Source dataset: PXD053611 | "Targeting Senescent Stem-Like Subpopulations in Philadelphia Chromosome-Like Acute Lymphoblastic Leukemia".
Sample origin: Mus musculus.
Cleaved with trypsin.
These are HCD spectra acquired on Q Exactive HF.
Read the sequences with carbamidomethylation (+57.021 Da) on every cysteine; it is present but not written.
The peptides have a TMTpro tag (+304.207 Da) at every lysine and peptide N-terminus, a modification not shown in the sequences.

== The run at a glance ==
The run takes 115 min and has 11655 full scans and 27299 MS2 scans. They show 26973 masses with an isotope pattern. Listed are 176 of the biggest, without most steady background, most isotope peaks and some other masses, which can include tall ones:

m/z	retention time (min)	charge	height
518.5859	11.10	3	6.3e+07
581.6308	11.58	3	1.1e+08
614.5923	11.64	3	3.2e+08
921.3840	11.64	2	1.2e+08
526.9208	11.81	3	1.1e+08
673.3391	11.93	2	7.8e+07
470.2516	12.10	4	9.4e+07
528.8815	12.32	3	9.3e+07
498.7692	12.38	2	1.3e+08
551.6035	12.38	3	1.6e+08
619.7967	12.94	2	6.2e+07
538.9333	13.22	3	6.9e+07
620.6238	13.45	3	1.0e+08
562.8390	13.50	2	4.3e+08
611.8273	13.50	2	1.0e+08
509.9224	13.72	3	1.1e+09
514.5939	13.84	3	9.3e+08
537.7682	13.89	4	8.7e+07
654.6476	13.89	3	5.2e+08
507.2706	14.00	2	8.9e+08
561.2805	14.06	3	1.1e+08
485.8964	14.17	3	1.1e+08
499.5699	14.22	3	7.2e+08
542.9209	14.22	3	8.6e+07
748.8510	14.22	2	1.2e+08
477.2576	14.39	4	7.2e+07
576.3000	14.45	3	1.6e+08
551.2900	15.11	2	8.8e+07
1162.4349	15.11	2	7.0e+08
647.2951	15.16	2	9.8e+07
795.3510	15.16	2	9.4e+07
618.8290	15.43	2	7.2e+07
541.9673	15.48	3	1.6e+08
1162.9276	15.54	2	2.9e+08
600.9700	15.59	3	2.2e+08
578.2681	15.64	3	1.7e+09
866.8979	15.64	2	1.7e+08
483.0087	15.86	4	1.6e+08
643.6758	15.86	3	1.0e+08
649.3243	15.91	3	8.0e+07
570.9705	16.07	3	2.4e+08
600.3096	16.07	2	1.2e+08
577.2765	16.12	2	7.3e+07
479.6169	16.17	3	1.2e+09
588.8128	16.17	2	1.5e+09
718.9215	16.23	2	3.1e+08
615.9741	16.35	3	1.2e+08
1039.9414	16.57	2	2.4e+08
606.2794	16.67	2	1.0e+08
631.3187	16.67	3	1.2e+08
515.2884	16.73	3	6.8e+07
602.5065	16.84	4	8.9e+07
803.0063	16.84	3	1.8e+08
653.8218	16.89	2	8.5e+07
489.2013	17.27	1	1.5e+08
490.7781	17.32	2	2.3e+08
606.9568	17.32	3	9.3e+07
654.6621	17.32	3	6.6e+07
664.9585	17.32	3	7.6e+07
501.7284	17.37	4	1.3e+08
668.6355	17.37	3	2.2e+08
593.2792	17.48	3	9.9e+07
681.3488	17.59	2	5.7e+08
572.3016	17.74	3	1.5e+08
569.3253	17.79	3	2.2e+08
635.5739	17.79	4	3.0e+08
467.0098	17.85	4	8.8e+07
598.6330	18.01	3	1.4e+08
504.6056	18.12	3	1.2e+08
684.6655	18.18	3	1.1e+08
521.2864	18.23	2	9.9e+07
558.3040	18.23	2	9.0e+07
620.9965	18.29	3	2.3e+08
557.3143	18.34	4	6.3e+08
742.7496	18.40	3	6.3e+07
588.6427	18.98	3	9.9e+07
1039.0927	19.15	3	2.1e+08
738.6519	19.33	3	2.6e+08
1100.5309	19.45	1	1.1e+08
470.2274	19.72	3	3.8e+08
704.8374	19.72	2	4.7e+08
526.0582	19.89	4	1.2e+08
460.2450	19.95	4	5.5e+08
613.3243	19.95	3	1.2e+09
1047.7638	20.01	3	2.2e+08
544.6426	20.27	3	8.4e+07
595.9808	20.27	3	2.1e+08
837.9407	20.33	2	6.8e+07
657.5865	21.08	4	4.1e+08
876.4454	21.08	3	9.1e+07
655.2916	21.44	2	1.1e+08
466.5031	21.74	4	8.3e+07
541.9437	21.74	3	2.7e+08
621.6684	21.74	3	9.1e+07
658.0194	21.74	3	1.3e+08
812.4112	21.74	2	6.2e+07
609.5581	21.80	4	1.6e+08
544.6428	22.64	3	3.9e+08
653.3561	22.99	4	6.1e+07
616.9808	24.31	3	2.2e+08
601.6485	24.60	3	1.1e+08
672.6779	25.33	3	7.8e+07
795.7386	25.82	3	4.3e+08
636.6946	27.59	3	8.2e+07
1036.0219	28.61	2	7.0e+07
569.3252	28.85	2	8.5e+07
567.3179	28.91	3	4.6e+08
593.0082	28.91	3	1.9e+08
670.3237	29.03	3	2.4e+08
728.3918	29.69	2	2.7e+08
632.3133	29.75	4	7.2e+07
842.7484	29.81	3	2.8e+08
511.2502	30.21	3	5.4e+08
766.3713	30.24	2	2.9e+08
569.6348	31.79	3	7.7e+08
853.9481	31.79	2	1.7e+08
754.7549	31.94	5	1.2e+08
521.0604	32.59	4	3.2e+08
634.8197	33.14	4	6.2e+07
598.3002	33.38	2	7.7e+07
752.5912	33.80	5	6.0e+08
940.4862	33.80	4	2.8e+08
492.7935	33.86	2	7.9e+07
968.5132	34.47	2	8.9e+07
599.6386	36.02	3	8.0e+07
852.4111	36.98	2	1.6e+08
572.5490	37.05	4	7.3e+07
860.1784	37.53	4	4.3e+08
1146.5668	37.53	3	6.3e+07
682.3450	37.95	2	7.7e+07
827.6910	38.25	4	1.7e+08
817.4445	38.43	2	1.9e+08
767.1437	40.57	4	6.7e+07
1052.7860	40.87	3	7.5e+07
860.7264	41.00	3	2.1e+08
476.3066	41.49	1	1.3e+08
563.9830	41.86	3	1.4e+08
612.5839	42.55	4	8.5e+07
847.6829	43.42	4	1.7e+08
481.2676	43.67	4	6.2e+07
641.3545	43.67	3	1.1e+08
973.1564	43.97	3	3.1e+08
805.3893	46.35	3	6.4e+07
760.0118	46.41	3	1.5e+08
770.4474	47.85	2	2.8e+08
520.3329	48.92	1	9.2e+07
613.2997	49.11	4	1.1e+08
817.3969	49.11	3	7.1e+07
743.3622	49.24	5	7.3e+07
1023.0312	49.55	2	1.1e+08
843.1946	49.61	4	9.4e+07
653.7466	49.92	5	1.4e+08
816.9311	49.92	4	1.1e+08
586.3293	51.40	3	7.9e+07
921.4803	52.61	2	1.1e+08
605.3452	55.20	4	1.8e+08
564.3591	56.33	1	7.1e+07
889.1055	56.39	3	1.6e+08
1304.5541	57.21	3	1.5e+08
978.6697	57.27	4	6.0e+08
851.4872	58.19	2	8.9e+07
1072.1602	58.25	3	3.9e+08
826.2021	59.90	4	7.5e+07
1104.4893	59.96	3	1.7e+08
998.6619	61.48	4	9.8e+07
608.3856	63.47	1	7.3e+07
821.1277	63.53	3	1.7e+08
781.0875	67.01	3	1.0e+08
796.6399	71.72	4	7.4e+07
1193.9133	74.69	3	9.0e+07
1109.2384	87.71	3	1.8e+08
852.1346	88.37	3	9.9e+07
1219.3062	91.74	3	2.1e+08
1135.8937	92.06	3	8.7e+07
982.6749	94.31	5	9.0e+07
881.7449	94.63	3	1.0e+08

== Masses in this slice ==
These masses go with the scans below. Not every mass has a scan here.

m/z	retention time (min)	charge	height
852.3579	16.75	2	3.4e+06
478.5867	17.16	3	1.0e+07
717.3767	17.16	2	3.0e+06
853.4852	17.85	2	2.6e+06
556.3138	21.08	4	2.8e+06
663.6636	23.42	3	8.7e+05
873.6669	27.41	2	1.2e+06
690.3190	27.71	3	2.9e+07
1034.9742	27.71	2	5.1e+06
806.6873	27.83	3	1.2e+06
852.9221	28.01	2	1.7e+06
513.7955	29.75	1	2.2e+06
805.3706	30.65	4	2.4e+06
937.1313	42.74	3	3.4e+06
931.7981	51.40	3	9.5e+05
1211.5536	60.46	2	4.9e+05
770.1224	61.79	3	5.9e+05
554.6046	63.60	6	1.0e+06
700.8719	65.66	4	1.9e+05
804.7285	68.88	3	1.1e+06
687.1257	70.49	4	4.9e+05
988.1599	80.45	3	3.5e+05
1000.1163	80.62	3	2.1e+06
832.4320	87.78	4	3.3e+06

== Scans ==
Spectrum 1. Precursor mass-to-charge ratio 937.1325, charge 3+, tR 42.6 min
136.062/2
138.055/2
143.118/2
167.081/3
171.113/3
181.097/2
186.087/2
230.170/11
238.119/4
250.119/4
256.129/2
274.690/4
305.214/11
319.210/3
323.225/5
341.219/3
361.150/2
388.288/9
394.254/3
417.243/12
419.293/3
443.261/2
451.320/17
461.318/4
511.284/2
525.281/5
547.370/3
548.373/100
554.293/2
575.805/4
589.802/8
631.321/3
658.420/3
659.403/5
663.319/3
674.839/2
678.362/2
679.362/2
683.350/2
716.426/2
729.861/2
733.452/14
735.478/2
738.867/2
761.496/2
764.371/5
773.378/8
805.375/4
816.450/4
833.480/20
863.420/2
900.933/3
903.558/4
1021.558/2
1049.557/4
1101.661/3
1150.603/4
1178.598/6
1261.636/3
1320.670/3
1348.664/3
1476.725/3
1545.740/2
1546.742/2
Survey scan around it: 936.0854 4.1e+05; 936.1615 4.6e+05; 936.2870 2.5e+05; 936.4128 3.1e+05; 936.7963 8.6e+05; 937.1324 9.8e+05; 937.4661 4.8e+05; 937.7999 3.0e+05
What each peak is:
* 143.12 = int GL-CO
* 171.11 = int GL
* 186.09 = int GQ
* 238.12 = int PTG-H2O
* 256.13 = int PTG
* 274.69 = y2²⁺
* 305.21 = cleaved tag
* 417.24 = b5²⁺
* 451.32 = y1
* 461.32 = b1
* 525.28 = b7²⁺
* 548.37 = y2
* 554.29 = int PTGLGQ
* 589.80 = b8²⁺
* 658.42 = y3-H2O
* 659.40 = y3-NH3
* 663.32 = b9²⁺
* 716.43 = y4-NH3
* 733.45 = y4
* 805.38 = b12-H3PO4²⁺
* 816.45 = b5-NH3
* 833.48 = b5
* 903.56 = y6
* 1021.56 = a7
* 1049.56 = b7
* 1101.66 = y8
* 1150.60 = a8
* 1178.60 = b8
* 1261.64 = b9-CH4SO
* 1348.66 = b10-CH4SO
* 1476.73 = b11-CH4SO
Call: RLSGDSEEM[+15.9949]SQS[+79.9663]PTGLGQPK picked at isotope +1
Certainty: fairly confident
Runners-up: RLSGDSEEM[+15.9949]S[+79.9663]QSPTGLGQPK picked at isotope +1 [doubtful]
Localization is not certain.

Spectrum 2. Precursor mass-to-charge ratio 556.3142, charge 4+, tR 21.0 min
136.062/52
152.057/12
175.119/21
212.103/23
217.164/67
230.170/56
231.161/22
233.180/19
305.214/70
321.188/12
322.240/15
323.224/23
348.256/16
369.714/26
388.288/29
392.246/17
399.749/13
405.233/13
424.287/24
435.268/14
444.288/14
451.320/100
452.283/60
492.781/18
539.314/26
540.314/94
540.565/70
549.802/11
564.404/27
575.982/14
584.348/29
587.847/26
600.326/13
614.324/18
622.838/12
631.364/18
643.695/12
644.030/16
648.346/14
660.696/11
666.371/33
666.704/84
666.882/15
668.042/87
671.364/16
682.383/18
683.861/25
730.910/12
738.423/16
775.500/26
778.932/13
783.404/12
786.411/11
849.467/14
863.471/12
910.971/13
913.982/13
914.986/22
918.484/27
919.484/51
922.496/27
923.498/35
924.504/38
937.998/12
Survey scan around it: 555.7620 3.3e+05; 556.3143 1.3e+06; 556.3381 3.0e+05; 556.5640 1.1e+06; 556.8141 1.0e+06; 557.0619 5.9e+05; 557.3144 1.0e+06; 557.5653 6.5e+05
What each peak is:
* 231.16 = b1²⁺
* 305.21 = cleaved tag
* 451.32 = y1
* 540.31 = prec-CH4SO⁴⁺
* 540.57 = prec-CH4SO⁴⁺ M+1
* 564.40 = y2
* 587.85 = y8²⁺
* 631.36 = y9²⁺
* 648.35 = b3-NH3
* 666.88 = y10²⁺
* 730.91 = y12²⁺
* 775.50 = y4
Call: RM[+15.9949]GPGAASGGERPNLK
Certainty: confident

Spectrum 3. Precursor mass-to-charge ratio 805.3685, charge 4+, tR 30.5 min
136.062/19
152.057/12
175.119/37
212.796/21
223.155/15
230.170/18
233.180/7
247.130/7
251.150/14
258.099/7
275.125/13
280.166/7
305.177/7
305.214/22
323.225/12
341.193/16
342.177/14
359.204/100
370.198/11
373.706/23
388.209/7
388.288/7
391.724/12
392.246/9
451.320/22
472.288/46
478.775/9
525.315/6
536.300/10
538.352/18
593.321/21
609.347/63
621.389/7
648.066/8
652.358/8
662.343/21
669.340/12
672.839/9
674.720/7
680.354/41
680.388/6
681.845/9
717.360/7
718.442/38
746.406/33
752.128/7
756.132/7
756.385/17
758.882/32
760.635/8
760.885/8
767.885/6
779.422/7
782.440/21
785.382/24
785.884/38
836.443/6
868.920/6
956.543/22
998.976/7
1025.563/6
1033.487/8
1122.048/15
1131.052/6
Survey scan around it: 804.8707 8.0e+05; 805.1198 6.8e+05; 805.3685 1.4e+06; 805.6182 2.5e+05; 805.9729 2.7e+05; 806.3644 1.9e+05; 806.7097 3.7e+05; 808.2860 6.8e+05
What each peak is:
* 175.12 = y1
* 223.16 = int IH-CO
* 247.13 = int HH-CO
* 251.15 = int IH
* 275.13 = int HH
* 305.18 = y5²⁺
* 305.21 = cleaved tag
* 341.19 = y3-H2O
* 342.18 = y3-NH3
* 359.20 = y3
* 373.71 = y6²⁺
* 388.21 = int IHH
* 392.25 = b1
* 472.29 = y4
* 478.78 = y8²⁺
* 536.30 = b3
* 593.32 = b4
* 609.35 = y5
* 652.36 = a5
* 662.34 = b5-H2O
* 669.34 = b12²⁺
* 680.35 = b5
* 746.41 = y6
* 779.42 = b6
* 785.38 = b14-H3PO4²⁺
* 785.88 = b14-H3PO4²⁺ M+1
* 836.44 = b7
* 956.54 = y8
* 1025.56 = y9-H3PO4
Call: SGSGSVGNGSSRYS[+79.9663]PSQNS[+79.9663]PIHHIPSR picked at isotope +2
Certainty: leaning
Runners-up: SGSGSVGNGSS[+79.9663]RYSPSQNS[+79.9663]PIHHIPSR picked at isotope +2 [doubtful]; SGSGSVGNGSSRYSPS[+79.9663]QNS[+79.9663]PIHHIPSR picked at isotope +2 [doubtful]; SGSGSVGNGS[+79.9663]SRYSPSQNS[+79.9663]PIHHIPSR picked at isotope +2 [doubtful]
Localization is not certain.

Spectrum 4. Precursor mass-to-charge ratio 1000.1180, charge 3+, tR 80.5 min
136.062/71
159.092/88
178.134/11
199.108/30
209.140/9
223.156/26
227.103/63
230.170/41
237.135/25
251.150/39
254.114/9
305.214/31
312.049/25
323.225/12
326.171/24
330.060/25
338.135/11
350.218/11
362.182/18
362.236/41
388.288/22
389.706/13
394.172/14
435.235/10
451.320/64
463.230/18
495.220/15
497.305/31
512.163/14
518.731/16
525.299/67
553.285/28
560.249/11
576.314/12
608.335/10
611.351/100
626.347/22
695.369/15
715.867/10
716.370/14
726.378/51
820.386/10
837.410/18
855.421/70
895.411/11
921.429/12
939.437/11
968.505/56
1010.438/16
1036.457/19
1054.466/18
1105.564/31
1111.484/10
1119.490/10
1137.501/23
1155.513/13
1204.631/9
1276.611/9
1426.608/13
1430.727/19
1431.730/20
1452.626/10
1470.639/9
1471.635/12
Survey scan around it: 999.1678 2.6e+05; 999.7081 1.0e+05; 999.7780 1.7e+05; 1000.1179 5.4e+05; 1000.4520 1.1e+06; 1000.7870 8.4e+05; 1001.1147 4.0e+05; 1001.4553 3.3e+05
What each peak is:
* 159.09 = immonium W
* 199.11 = int EP-CO
* 209.14 = int VH-CO
* 223.16 = int HL-CO
* 227.10 = int EP
* 237.14 = int VH
* 251.15 = int HL
* 305.21 = cleaved tag
* 326.17 = int PEV
* 350.22 = int VHL
* 362.24 = b1
* 451.32 = y1
* 463.23 = int PEVH
* 495.22 = int HLED
* 497.31 = a2
* 525.30 = b2
* 553.29 = y6²⁺
* 576.31 = int PEVHL
* 608.34 = b3-H2O
* 611.35 = y2
* 626.35 = b3
* 695.37 = b4-H3PO4
* 715.87 = y9²⁺
* 716.37 = y9²⁺ M+1
* 726.38 = y3
* 837.41 = y4-H2O
* 855.42 = y4
* 939.44 = b6-H3PO4
* 968.51 = y5
* 1054.47 = b7-H3PO4
* 1105.56 = y6
* 1155.51 = b8-H3PO4
* 1204.63 = y7
* 1430.73 = y9
* 1431.73 = y9 M+1
* 1470.64 = b10-H3PO4
* 1471.64 = b10-H3PO4 M+1
Call: GYTS[+79.9663]EDDTWEPEVHLEDCK
Certainty: confident

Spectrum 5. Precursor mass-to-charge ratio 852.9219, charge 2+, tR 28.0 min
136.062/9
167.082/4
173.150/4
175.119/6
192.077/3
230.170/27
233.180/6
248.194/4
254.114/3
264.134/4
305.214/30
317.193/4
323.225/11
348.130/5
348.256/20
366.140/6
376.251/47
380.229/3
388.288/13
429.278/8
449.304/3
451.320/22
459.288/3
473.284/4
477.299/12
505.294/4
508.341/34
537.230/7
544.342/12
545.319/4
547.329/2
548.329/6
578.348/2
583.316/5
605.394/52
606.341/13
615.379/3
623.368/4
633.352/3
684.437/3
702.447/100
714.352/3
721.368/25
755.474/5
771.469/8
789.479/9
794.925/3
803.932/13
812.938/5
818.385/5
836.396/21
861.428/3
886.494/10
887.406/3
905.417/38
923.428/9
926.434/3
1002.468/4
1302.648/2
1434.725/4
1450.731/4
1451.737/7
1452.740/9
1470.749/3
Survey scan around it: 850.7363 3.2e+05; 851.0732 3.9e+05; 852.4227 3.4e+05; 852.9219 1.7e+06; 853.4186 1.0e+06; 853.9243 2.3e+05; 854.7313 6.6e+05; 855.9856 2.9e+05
What each peak is:
* 305.21 = cleaved tag
* 348.26 = a1
* 376.25 = b1
* 449.30 = a2
* 451.32 = y1
* 459.29 = b2-H2O
* 477.30 = b2
* 508.34 = y2
* 578.35 = a3
* 605.39 = y3
* 606.34 = b3
* 684.44 = y4-H2O
* 702.45 = y4
* 721.37 = b4
* 771.47 = y5-H3PO4
* 803.93 = prec-H3PO4²⁺
* 818.39 = b5-H2O
* 836.40 = b5
* 886.49 = y6-H3PO4
* 905.42 = b6-H3PO4
* 1002.47 = b7-H3PO4
Call: ATEDDS[+79.9663]PPGK
Certainty: confident

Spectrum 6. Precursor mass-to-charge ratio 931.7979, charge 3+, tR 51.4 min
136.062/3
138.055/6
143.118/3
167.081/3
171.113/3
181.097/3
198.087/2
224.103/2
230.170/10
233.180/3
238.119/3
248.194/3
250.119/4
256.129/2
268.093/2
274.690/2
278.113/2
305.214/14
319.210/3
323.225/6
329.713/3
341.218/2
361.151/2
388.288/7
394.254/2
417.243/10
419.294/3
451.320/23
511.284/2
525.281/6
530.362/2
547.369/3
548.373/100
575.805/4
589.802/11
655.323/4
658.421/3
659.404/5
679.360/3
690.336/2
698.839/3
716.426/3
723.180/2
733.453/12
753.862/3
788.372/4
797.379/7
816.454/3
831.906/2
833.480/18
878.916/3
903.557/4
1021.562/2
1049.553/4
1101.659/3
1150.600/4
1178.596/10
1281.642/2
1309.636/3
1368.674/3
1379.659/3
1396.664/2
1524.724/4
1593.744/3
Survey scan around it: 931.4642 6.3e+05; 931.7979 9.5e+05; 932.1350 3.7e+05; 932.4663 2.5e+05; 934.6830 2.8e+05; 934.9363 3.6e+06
What each peak is:
* 143.12 = int GL-CO
* 171.11 = int GL
* 238.12 = int PTG-H2O
* 256.13 = int PTG
* 274.69 = y2²⁺
* 305.21 = cleaved tag
* 417.24 = b5²⁺
* 451.32 = y1
* 525.28 = b7²⁺
* 530.36 = y2-H2O
* 548.37 = y2
* 589.80 = b8²⁺
* 655.32 = b9²⁺
* 658.42 = y3-H2O
* 659.40 = y3-NH3
* 698.84 = b10²⁺
* 716.43 = y4-NH3
* 733.45 = y4
* 753.86 = b11-H2O²⁺
* 797.38 = b12-H3PO4²⁺
* 816.45 = b5-NH3
* 833.48 = b5
* 903.56 = y6
* 1021.56 = a7
* 1049.55 = b7
* 1101.66 = y8
* 1150.60 = a8
* 1178.60 = b8
* 1281.64 = a9
* 1309.64 = b9
* 1368.67 = a10
* 1396.66 = b10
* 1524.72 = b11
* 1593.74 = b12-H3PO4
Call: RLSGDSEEMSQS[+79.9663]PTGLGQPK picked at isotope +1
Certainty: confident

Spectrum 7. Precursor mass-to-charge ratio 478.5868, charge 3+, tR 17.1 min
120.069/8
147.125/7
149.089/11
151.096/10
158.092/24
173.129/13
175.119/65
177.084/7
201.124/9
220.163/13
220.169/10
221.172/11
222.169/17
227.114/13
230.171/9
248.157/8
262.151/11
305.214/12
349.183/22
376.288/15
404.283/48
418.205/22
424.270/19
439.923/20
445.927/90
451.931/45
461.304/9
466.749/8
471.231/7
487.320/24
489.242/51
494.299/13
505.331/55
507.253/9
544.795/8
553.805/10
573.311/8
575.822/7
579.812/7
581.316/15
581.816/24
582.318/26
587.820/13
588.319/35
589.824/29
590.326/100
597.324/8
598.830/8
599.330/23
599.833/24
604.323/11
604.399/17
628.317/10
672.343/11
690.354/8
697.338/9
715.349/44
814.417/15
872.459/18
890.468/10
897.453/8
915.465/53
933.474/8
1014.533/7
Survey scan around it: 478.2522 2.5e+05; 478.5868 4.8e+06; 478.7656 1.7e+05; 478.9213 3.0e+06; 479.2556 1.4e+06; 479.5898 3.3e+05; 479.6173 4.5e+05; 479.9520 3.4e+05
What each peak is:
* 158.09 = y1-NH3
* 175.12 = y1
* 262.15 = y2
* 305.21 = cleaved tag
* 349.18 = y3
* 376.29 = a1
* 404.28 = b1
* 418.21 = y4-H3PO4
* 424.27 = b5²⁺
* 445.93 = prec-H3PO4³⁺
* 466.75 = y9-H3PO4²⁺
* 487.32 = b2-H2O
* 489.24 = y5-H3PO4
* 494.30 = b7-H3PO4²⁺
* 505.33 = b2
* 604.40 = b3
Call: VTVSRAS[+79.9663]SSR
Certainty: fairly confident

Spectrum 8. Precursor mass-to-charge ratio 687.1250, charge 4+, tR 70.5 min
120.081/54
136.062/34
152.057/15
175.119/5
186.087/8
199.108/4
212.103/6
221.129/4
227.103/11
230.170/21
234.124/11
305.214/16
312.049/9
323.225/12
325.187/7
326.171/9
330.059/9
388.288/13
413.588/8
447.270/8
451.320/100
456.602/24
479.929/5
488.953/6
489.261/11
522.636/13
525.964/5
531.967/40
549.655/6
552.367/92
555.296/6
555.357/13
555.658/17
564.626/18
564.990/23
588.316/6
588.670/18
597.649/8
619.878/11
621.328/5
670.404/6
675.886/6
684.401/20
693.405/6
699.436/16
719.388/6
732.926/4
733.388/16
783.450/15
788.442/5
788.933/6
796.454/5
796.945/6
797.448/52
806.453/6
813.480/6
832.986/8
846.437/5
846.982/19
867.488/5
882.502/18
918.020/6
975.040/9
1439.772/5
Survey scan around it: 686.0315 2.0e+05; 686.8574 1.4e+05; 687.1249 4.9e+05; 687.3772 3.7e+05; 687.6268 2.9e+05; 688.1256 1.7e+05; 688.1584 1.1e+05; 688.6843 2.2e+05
What each peak is:
* 120.08 = immonium F
* 186.09 = int AN
* 199.11 = int EP-CO
* 227.10 = int EP
* 305.21 = cleaved tag
* 326.17 = int PEV
* 451.32 = y1
* 489.26 = b6³⁺
* 552.37 = y2
* 555.36 = b4-H3PO4²⁺
* 564.63 = b8³⁺
* 597.65 = b9³⁺
* 619.88 = b5-H3PO4²⁺
* 621.33 = b10³⁺
* 684.40 = b6-H3PO4²⁺
* 699.44 = y3
* 732.93 = b7-H3PO4²⁺
* 733.39 = b6²⁺
* 796.45 = y4-NH3
* 797.45 = b8-H3PO4²⁺
* 813.48 = y4
* 846.44 = b8²⁺
* 846.98 = b9-H3PO4²⁺
* 867.49 = y5-NH3
* 882.50 = b10-H3PO4²⁺
* 918.02 = b11-H3PO4²⁺
* 975.04 = b12-H3PO4²⁺
Call: RKFS[+79.9663]EEPEVAANFTK
Certainty: confident

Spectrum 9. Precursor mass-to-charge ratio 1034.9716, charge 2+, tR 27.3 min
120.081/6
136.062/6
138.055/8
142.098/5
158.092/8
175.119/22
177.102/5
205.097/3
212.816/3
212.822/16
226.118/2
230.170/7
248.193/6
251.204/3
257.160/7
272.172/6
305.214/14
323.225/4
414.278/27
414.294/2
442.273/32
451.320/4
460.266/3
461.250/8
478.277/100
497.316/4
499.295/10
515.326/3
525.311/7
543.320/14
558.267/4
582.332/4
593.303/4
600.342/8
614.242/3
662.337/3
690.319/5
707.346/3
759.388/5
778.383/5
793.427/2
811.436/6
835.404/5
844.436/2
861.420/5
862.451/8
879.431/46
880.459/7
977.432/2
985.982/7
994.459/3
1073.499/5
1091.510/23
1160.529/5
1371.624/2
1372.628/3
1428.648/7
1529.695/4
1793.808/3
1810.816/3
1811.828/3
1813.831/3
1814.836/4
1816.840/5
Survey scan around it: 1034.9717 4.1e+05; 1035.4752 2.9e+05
What each peak is:
* 120.08 = immonium F
* 158.09 = y1-NH3
* 175.12 = y1
* 177.10 = int GF-CO
* 205.10 = int GF
* 257.16 = y2-NH3
* 305.21 = cleaved tag
* 414.28 = a1
* 442.27 = b1
* 460.27 = y4-H2O
* 461.25 = y4-NH3
* 478.28 = y4
* 515.33 = a2
* 525.31 = b2-H2O
* 543.32 = b2
* 582.33 = b3-H2O
* 593.30 = y5
* 600.34 = b3
* 614.24 = int PDTAND
* 690.32 = y6-NH3
* 707.35 = y6
* 778.38 = y7
* 793.43 = b5-H2O
* 811.44 = b5
* 861.42 = y8-H2O
* 879.43 = y8
* 880.46 = b6-H3PO4
* 977.43 = y9-NH3
* 985.98 = prec-H3PO4²⁺
* 994.46 = y9
* 1073.50 = y10-H2O
* 1091.51 = y10
* 1160.53 = y11-H3PO4
* 1371.62 = y13-H3PO4
* 1372.63 = y13-H3PO4 M+1
* 1428.65 = y14-H3PO4
* 1529.70 = y15-H3PO4
Call: HTGPNS[+79.9663]PDTANDGFVR
Certainty: confident

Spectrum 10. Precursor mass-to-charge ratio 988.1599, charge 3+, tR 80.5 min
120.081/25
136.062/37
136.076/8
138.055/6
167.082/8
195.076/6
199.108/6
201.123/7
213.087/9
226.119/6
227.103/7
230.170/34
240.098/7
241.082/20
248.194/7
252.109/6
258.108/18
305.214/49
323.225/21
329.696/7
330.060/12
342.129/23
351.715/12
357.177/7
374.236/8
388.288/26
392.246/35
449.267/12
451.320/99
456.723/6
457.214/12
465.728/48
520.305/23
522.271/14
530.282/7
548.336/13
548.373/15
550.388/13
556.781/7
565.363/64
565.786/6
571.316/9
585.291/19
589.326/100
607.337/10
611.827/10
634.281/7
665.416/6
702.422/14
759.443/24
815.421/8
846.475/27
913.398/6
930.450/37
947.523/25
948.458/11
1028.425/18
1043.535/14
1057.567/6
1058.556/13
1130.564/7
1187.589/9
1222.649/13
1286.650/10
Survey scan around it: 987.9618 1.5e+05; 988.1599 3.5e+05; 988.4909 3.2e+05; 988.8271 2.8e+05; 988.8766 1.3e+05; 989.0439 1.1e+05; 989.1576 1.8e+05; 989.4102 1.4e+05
What each peak is:
* 120.08 = immonium F
* 199.11 = int PE-CO
* 201.12 = int LS
* 227.10 = int PE
* 240.10 = int QE-H2O
* 252.11 = int HN
* 258.11 = int QE
* 305.21 = cleaved tag
* 342.13 = int PED
* 351.72 = y3²⁺
* 357.18 = int VQE
* 392.25 = b1
* 451.32 = y1
* 520.31 = b2
* 548.34 = y2-NH3
* 565.36 = y2
* 589.33 = b3-H3PO4
* 611.83 = y8²⁺
* 702.42 = y3
* 759.44 = y4
* 815.42 = b5-H3PO4
* 846.48 = y5
* 913.40 = b5
* 930.45 = b6-H3PO4
* 947.52 = y6
* 1028.43 = b6
* 1043.54 = b7-H3PO4
* 1057.57 = y7-H2O
* 1058.56 = y7-NH3
* 1130.56 = b8-H3PO4
* 1187.59 = b9-H3PO4
* 1222.65 = y8
* 1286.65 = b10-H3PO4
Call: SQS[+79.9663]PEDLSGVQEVFQTSGHNK
Certainty: fairly confident

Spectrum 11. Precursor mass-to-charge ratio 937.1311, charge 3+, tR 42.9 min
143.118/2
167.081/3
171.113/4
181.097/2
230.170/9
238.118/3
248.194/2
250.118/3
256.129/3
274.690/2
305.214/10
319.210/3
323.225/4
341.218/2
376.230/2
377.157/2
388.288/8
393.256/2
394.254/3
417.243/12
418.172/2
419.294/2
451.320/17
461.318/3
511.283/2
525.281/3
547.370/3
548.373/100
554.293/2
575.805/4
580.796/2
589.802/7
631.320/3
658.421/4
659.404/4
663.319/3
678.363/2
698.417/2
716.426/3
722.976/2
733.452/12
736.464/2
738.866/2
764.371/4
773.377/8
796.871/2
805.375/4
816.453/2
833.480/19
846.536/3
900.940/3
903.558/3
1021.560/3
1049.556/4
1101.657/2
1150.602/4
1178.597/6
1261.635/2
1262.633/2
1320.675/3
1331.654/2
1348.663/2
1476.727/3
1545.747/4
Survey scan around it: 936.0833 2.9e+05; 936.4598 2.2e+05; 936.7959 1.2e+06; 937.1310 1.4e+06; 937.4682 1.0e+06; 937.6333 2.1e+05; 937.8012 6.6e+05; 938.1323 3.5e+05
What each peak is:
* 143.12 = int GL-CO
* 171.11 = int GL
* 238.12 = int PTG-H2O
* 256.13 = int PTG
* 274.69 = y2²⁺
* 305.21 = cleaved tag
* 417.24 = b5²⁺
* 451.32 = y1
* 461.32 = b1
* 525.28 = b7²⁺
* 548.37 = y2
* 554.29 = int PTGLGQ
* 580.80 = b8-H2O²⁺
* 589.80 = b8²⁺
* 658.42 = y3-H2O
* 659.40 = y3-NH3
* 663.32 = b9²⁺
* 716.43 = y4-NH3
* 733.45 = y4
* 805.38 = b12-H3PO4²⁺
* 816.45 = b5-NH3
* 833.48 = b5
* 846.54 = y5
* 903.56 = y6
* 1021.56 = a7
* 1049.56 = b7
* 1101.66 = y8
* 1150.60 = a8
* 1178.60 = b8
* 1261.64 = b9-CH4SO
* 1262.63 = b9-CH4SO M+1
* 1348.66 = b10-CH4SO
* 1476.73 = b11-CH4SO
Call: RLSGDSEEM[+15.9949]SQS[+79.9663]PTGLGQPK picked at isotope +1
Certainty: fairly confident
Runners-up: RLSGDSEEM[+15.9949]S[+79.9663]QSPTGLGQPK picked at isotope +1 [doubtful]
Localization is not certain.

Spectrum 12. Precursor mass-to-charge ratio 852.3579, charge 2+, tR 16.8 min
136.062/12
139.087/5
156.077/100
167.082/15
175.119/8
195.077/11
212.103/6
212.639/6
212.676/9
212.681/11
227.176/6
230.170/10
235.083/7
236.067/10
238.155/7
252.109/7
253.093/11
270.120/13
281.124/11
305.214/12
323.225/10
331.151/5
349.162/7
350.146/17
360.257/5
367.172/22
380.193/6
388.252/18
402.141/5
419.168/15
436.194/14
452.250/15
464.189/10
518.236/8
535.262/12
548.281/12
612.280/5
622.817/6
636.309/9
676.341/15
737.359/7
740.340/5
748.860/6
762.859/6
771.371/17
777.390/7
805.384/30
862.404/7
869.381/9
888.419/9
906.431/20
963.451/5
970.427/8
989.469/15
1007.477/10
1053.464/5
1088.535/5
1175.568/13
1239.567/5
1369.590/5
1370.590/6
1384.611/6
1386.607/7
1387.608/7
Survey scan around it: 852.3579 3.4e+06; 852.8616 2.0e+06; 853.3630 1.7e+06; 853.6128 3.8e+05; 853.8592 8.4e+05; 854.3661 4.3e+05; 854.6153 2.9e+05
What each peak is:
* 156.08 = y1
* 252.11 = y2-H2O
* 253.09 = y2-NH3
* 270.12 = y2
* 305.21 = cleaved tag
* 349.16 = y3-H2O
* 350.15 = y3-NH3
* 367.17 = y3
* 436.19 = y4-H3PO4
* 452.25 = b1
* 535.26 = y5-H3PO4
* 548.28 = b2-CH4SO
* 612.28 = b2
* 636.31 = y6-H3PO4
* 676.34 = b3-CH4SO
* 737.36 = y7-H3PO4
* 740.34 = b3
* 805.38 = b4-CH4SO
* 869.38 = b4
* 906.43 = b5-CH4SO
* 970.43 = b5
* 1007.48 = b6-CH4SO
* 1053.46 = b6-H2O
* 1239.57 = b8-H3PO4
* 1370.59 = b9-CH4SO
Call: M[+15.9949]CQETTVS[+79.9663]PNH
Certainty: confident

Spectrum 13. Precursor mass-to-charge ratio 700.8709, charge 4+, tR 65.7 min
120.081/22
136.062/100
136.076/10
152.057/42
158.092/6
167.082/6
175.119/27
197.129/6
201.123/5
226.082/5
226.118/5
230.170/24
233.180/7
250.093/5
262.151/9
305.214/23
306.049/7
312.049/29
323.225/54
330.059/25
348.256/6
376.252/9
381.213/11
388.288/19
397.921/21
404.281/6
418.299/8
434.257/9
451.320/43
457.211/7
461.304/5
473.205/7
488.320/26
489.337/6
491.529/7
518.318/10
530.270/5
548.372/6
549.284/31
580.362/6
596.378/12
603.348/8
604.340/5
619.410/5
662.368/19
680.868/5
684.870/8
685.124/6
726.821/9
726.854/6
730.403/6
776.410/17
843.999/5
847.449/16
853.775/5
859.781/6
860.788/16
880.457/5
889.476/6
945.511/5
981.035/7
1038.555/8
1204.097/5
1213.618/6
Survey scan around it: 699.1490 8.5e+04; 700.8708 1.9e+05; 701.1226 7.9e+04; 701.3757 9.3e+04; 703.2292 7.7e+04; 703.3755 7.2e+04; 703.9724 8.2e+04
What each peak is:
* 158.09 = y1-NH3
* 175.12 = y1
* 262.15 = y2
* 305.21 = cleaved tag
* 397.92 = y7³⁺
* 434.26 = b1
* 488.32 = y4
* 549.28 = b2
* 596.38 = y7²⁺
* 603.35 = y5
* 662.37 = b3
* 684.87 = prec-CH4SO⁴⁺
* 685.12 = prec-CH4SO⁴⁺ M+1
* 776.41 = b4
* 847.45 = b5
* 1213.62 = b15²⁺
Call: EDINAIEM[+15.9949]EEDKRDLISR
Certainty: confident

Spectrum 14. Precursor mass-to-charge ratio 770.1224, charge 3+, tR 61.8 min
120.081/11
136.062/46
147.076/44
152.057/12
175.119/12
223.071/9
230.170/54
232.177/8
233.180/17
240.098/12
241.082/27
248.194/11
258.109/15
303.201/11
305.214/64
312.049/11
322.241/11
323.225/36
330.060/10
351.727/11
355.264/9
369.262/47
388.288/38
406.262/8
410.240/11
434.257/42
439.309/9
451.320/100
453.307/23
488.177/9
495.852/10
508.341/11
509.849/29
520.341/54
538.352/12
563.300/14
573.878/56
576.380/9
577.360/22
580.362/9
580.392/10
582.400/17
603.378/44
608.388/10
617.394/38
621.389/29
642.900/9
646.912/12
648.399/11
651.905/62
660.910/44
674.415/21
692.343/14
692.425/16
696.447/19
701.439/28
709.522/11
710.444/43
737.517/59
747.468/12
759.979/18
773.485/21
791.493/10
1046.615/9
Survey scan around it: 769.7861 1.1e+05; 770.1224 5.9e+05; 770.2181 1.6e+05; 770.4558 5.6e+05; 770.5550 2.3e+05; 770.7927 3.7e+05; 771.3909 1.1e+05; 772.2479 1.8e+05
What each peak is:
* 305.21 = cleaved tag
* 369.26 = b1²⁺
* 410.24 = int PALQ
* 451.32 = y1
* 453.31 = b3²⁺
* 509.85 = b4²⁺
* 520.34 = y2-H2O
* 538.35 = y2
* 573.88 = b5²⁺
* 608.39 = b6-H2O²⁺
* 617.39 = b6²⁺
* 621.39 = y3-H3PO4
* 651.91 = b7-H2O²⁺
* 660.91 = b7²⁺
* 692.43 = y4-H3PO4
* 701.44 = b8-H2O²⁺
* 709.52 = a1
* 710.44 = b8²⁺
* 737.52 = b1
* 759.98 = b9²⁺
* 791.49 = y5-H3PO4
Call: KPALQSSVVAT[+79.9663]SK
Certainty: tentative
Runners-up: KPALQSSVVATS[+79.9663]K [tentative]
Localization is not certain.

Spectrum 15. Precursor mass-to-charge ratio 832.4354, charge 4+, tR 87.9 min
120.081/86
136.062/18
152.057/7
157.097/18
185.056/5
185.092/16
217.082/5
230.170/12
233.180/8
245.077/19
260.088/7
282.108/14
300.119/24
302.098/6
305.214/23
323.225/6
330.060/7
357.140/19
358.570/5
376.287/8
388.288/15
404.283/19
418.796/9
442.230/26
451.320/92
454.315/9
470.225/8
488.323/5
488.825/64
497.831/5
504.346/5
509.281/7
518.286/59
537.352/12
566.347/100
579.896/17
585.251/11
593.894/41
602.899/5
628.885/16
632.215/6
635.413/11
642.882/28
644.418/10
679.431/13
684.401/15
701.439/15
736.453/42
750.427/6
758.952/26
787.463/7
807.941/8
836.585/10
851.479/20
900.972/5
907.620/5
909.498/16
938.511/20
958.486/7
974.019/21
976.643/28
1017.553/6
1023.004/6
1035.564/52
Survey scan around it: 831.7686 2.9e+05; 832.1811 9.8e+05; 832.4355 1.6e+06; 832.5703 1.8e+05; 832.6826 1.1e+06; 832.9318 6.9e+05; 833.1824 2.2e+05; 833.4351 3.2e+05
What each peak is:
* 120.08 = immonium F
* 157.10 = int PS-CO
* 185.09 = int PS
* 217.08 = int ED-CO
* 245.08 = int ED
* 260.09 = int SDG
* 282.11 = int PSD-H2O
* 300.12 = int PSD
* 302.10 = int DGE
* 305.21 = cleaved tag
* 357.14 = int PSDG
* 376.29 = a1
* 404.28 = b1
* 418.80 = b2²⁺
* 451.32 = y1
* 454.32 = b3²⁺
* 470.23 = int PSDGL
* 488.83 = b4-H3PO4²⁺
* 504.35 = int KA
* 509.28 = y7-H2O²⁺
* 518.29 = y7²⁺
* 537.35 = b5-H3PO4²⁺
* 566.35 = y2
* 585.25 = int PSDGLD
* 593.89 = b6-H3PO4²⁺
* 642.88 = b6²⁺
* 644.42 = b7-H3PO4²⁺
* 679.43 = y3
* 684.40 = b7-H2O²⁺
* 701.44 = b8-H3PO4²⁺
* 736.45 = y4
* 750.43 = b8²⁺
* 758.95 = b9-H3PO4²⁺
* 787.46 = b10-H3PO4²⁺
* 807.94 = b9²⁺
* 836.59 = b2
* 851.48 = y5
* 900.97 = b11²⁺
* 907.62 = b3
* 909.50 = b12-H3PO4²⁺
* 938.51 = y6
* 958.49 = b12²⁺
* 974.02 = b13-H3PO4²⁺
* 976.64 = b4-H3PO4
* 1017.55 = y7-H2O
* 1023.00 = b13²⁺
* 1035.56 = y7
Call: VKAS[+79.9663]PITNDGEDEFVPSDGLDK picked at isotope +1
Certainty: confident

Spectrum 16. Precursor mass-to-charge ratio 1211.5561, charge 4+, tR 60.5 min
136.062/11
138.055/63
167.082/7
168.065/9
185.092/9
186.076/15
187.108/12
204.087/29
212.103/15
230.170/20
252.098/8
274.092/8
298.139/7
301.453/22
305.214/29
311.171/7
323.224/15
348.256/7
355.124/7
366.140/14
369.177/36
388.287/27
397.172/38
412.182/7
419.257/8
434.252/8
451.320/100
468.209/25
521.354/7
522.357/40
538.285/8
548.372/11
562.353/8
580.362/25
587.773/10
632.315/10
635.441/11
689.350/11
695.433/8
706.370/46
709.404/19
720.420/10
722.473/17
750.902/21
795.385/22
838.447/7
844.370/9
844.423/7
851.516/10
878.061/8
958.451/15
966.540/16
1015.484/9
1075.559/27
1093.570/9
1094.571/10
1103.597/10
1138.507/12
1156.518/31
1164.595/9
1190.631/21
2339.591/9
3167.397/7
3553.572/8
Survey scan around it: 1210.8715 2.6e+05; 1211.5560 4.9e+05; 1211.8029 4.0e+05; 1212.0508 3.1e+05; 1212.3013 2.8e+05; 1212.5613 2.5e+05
What each peak is:
* 305.21 = cleaved tag
* 311.17 = int PNV
* 419.26 = b1
* 451.32 = y1
* 522.36 = y2
* 635.44 = y3
* 706.37 = b4
* 722.47 = y4
* 750.90 = y11²⁺
* 844.37 = b12-H3PO4²⁺
* 851.52 = y5
* 958.45 = b6
* 966.54 = y6
* 1103.60 = y7
* 1156.52 = b8-H3PO4
* 1190.63 = y8
Call: NTADHDES[+79.9663]PPRT[+79.9663]PTGNAPSSESDIDISSPNVSHDESIAK
Certainty: tentative
Runners-up: NTADHDESPPRT[+79.9663]PTGNAPSSESDIDISS[+79.9663]PNVSHDESIAK [doubtful]; NTADHDES[+79.9663]PPRTPTGNAPSSESDIDISS[+79.9663]PNVSHDESIAK [doubtful]
Localization is not certain.

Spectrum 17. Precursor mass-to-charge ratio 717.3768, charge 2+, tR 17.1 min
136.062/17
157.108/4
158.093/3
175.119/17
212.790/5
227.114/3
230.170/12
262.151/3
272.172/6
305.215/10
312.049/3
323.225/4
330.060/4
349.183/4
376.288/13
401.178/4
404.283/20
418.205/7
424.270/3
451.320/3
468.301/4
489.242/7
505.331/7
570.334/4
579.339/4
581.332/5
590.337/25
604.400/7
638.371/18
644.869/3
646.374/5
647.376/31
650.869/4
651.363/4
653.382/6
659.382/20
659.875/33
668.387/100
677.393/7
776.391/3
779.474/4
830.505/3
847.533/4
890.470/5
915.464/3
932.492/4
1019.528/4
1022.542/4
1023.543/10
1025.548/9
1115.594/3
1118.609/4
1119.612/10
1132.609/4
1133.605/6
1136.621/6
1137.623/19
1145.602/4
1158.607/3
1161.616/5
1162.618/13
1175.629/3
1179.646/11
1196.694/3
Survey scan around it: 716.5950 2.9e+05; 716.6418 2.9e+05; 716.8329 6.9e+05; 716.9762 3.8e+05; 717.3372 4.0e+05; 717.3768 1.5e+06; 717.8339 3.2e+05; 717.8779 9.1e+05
Same neutral mass as scan 7, in a different charge state and at about the same time. Shared peaks include that scan's b1, b2, b3, b5²⁺, y1, y2 and y3.
What each peak is:
* 157.11 = y1-H2O
* 158.09 = y1-NH3
* 175.12 = y1
* 262.15 = y2
* 305.22 = cleaved tag
* 349.18 = y3
* 376.29 = a1
* 404.28 = b1
* 418.21 = y4-H3PO4
* 424.27 = b5²⁺
* 489.24 = y5-H3PO4
* 505.33 = b2
* 581.33 = b9-H3PO4²⁺
* 604.40 = b3
* 668.39 = prec-H3PO4²⁺
* 830.51 = b5-NH3
* 847.53 = b5
* 932.49 = y9-H3PO4
Call: VTVSRAS[+79.9663]SSR
Certainty: fairly confident
Runners-up: VTVSRASS[+79.9663]SR [doubtful]
Localization is not certain.

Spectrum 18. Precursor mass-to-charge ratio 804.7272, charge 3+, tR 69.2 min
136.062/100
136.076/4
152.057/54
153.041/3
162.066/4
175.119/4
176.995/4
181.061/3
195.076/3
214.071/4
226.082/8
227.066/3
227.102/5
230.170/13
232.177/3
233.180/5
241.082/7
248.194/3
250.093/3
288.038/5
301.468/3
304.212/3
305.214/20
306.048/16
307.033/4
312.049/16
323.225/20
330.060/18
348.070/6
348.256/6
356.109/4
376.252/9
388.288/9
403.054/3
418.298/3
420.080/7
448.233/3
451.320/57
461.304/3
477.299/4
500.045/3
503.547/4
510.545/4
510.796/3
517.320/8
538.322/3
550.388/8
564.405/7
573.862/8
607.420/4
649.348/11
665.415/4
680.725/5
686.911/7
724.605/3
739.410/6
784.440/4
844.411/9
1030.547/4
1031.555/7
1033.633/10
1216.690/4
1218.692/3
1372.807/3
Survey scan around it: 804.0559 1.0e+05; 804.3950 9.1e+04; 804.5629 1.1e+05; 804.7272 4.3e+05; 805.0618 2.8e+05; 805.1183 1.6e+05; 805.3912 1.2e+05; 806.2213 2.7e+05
What each peak is:
* 304.21 = y2²⁺
* 305.21 = cleaved tag
* 348.26 = a1
* 376.25 = b1
* 451.32 = y1
* 477.30 = b2
* 517.32 = y6²⁺
* 573.86 = y7²⁺
* 607.42 = y2
* 649.35 = b4
* 686.91 = y9²⁺
* 1033.63 = y6
* 1372.81 = y9
Call: ATGDGS[+79.9663]S[+79.9663]PELPSLERK
Certainty: confident

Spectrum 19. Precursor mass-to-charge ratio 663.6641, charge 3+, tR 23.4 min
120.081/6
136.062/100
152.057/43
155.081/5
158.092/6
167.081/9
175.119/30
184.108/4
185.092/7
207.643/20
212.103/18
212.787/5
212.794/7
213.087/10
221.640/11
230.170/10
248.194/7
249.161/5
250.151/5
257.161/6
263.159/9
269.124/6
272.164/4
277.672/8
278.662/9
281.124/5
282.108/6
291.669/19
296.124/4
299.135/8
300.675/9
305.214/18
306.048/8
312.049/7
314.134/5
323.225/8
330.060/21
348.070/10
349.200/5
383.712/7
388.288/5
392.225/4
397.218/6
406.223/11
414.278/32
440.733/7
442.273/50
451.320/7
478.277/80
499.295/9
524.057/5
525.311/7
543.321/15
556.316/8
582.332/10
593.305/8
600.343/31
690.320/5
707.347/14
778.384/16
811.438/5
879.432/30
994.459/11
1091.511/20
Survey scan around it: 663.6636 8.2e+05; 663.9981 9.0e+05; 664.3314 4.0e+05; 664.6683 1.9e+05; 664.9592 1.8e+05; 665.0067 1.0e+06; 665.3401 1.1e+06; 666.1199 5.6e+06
Relative to scan 9, the neutral mass is about 79.96 Da lighter. The peaks in common include that scan's y1, y4, y5, y6, y7, y8, y9 and y10.
What each peak is:
* 120.08 = immonium F
* 155.08 = int GP
* 158.09 = y1-NH3
* 167.08 = int SP-H2O
* 175.12 = y1
* 184.11 = int PN-CO
* 185.09 = int SP
* 212.10 = int PN
* 213.09 = int PD
* 221.64 = b1²⁺
* 257.16 = y2-NH3
* 263.16 = b2-H2O²⁺
* 269.12 = int GPN
* 272.16 = b2²⁺
* 281.12 = int PNS-H2O
* 291.67 = b3-H2O²⁺
* 296.12 = int PDT-H2O
* 299.14 = int PNS
* 300.68 = b3²⁺
* 305.21 = cleaved tag
* 314.13 = int PDT
* 349.20 = b4²⁺
* 397.22 = b5-H2O²⁺
* 406.22 = b5²⁺
* 414.28 = a1
* 440.73 = b6-H2O²⁺
* 442.27 = b1
* 478.28 = y4
* 525.31 = b2-H2O
* 543.32 = b2
* 582.33 = b3-H2O
* 593.31 = y5
* 600.34 = b3
* 690.32 = y6-NH3
* 707.35 = y6
* 778.38 = y7
* 811.44 = b5
* 879.43 = y8
* 994.46 = y9
* 1091.51 = y10
Call: HTGPNSPDTANDGFVR
Certainty: confident

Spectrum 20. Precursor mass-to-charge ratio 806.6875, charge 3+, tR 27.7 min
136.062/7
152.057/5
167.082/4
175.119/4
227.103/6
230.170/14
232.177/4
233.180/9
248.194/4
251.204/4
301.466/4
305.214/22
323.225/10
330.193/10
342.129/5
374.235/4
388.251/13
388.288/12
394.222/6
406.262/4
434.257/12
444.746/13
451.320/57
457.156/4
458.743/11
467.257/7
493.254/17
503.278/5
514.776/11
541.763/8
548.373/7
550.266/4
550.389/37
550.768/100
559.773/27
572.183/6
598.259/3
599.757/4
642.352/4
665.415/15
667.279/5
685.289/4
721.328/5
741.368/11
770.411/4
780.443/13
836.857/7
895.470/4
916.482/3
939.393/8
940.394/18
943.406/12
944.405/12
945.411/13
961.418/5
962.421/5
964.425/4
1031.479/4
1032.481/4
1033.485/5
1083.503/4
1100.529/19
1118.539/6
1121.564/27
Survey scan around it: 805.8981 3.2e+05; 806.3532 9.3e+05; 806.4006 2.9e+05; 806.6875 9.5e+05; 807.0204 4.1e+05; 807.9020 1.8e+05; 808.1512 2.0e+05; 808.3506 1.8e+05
What each peak is:
* 305.21 = cleaved tag
* 330.19 = b3-H3PO4²⁺
* 342.13 = int DPE
* 394.22 = b4-H3PO4²⁺
* 406.26 = a1
* 434.26 = b1
* 451.32 = y1
* 457.16 = int DPED
* 458.74 = b5-H3PO4²⁺
* 503.28 = b2-H3PO4
* 550.39 = y2
* 572.18 = int PEDDD
* 599.76 = b7-H3PO4²⁺
* 665.42 = y3
* 780.44 = y4
* 895.47 = y5
* 916.48 = b5-H3PO4
* 943.41 = y13-H3PO4²⁺
* 1121.56 = y7
Call: ES[+79.9663]RQES[+79.9663]DPEDDDVK picked at isotope +1
Certainty: confident

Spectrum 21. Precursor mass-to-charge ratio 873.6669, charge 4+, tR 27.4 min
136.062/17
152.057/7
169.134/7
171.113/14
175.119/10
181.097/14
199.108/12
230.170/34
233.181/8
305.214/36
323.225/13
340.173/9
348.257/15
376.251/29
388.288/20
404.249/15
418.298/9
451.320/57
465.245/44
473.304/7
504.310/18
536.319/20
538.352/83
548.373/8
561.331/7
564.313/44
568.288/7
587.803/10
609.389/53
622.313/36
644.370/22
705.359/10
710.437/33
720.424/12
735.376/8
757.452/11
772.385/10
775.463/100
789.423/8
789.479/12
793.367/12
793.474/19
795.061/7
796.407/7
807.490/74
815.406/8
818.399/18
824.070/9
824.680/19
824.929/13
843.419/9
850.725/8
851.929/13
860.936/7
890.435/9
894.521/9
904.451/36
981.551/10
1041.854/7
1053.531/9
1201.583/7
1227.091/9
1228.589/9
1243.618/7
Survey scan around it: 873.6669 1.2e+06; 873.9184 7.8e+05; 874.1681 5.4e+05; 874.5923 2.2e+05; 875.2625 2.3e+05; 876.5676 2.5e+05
What each peak is:
* 171.11 = int PT-CO
* 181.10 = int PT-H2O
* 199.11 = int PT
* 305.21 = cleaved tag
* 404.25 = y5²⁺
* 451.32 = y1
* 465.25 = b1
* 536.32 = a2
* 538.35 = y2
* 564.31 = b2
* 587.80 = b7²⁺
* 609.39 = y3
* 622.31 = b8-H3PO4²⁺
* 710.44 = y4
* 789.42 = b4
* 789.48 = y5-H2O
* 807.49 = y5
* 894.52 = y6
* 904.45 = b5
* 981.55 = y7
* 1243.62 = b8-H3PO4
Call: CVPQDNRS[+79.9663]PHRS[+79.9663]PVQSAESSPTASK picked at isotope +1
Certainty: tentative
Runners-up: CVPQDNRS[+79.9663]PHRSPVQS[+79.9663]AESSPTASK picked at isotope +1 [tentative]
Localization is not certain.

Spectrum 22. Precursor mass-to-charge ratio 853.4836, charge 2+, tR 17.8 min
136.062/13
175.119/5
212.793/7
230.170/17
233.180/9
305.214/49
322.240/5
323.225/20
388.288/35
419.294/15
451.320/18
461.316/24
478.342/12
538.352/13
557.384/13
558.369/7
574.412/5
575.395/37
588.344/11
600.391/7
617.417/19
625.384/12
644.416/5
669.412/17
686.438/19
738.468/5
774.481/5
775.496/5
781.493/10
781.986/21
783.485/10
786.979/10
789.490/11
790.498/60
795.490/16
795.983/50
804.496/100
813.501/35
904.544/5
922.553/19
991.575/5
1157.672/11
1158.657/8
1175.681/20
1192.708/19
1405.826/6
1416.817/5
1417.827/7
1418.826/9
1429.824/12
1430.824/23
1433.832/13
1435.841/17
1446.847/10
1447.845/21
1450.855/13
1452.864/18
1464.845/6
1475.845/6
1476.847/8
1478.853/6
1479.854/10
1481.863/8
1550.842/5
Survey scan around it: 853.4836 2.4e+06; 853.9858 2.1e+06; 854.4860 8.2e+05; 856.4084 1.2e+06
What each peak is:
* 305.21 = cleaved tag
* 451.32 = y1
* 461.32 = b1
* 538.35 = y2
* 600.39 = b2-NH3
* 617.42 = b2
* 625.38 = y3
* 686.44 = b3-H3PO4
* 738.47 = y4
* 783.49 = b4-H3PO4
* 804.50 = prec-H3PO4²⁺
* 904.54 = y6-H2O
* 922.55 = y6
* 991.58 = y7-H3PO4
* 1157.67 = b8-H3PO4
Call: RRS[+79.9663]PSLSSK
Certainty: confident

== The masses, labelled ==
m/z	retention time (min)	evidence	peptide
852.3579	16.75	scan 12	M[+15.9949]CQETTVS[+79.9663]PNH
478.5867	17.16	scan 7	VTVSRAS[+79.9663]SSR
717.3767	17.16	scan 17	VTVSRAS[+79.9663]SSR (site uncertain)
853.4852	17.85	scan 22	RRS[+79.9663]PSLSSK
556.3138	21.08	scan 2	RM[+15.9949]GPGAASGGERPNLK
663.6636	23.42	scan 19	HTGPNSPDTANDGFVR
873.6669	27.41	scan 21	CVPQDNRS[+79.9663]PHRS[+79.9663]PVQSAESSPTASK picked at isotope +1 (site uncertain)
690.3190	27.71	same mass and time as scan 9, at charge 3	HTGPNS[+79.9663]PDTANDGFVR
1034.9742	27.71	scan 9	HTGPNS[+79.9663]PDTANDGFVR
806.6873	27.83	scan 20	ES[+79.9663]RQES[+79.9663]DPEDDDVK picked at isotope +1
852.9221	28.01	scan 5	ATEDDS[+79.9663]PPGK
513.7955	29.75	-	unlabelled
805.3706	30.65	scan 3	SGSGSVGNGSSRYS[+79.9663]PSQNS[+79.9663]PIHHIPSR picked at isotope +2 (site uncertain)
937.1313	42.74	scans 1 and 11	RLSGDSEEM[+15.9949]SQS[+79.9663]PTGLGQPK picked at isotope +1 (site uncertain)
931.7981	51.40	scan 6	RLSGDSEEMSQS[+79.9663]PTGLGQPK picked at isotope +1
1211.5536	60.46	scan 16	NTADHDES[+79.9663]PPRT[+79.9663]PTGNAPSSESDIDISSPNVSHDESIAK (only a guess)
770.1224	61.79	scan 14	KPALQSSVVAT[+79.9663]SK (site uncertain)
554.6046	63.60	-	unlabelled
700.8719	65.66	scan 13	EDINAIEM[+15.9949]EEDKRDLISR
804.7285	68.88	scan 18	ATGDGS[+79.9663]S[+79.9663]PELPSLERK
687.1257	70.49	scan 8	RKFS[+79.9663]EEPEVAANFTK
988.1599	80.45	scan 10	SQS[+79.9663]PEDLSGVQEVFQTSGHNK
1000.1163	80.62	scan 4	GYTS[+79.9663]EDDTWEPEVHLEDCK
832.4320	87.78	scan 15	VKAS[+79.9663]PITNDGEDEFVPSDGLDK picked at isotope +1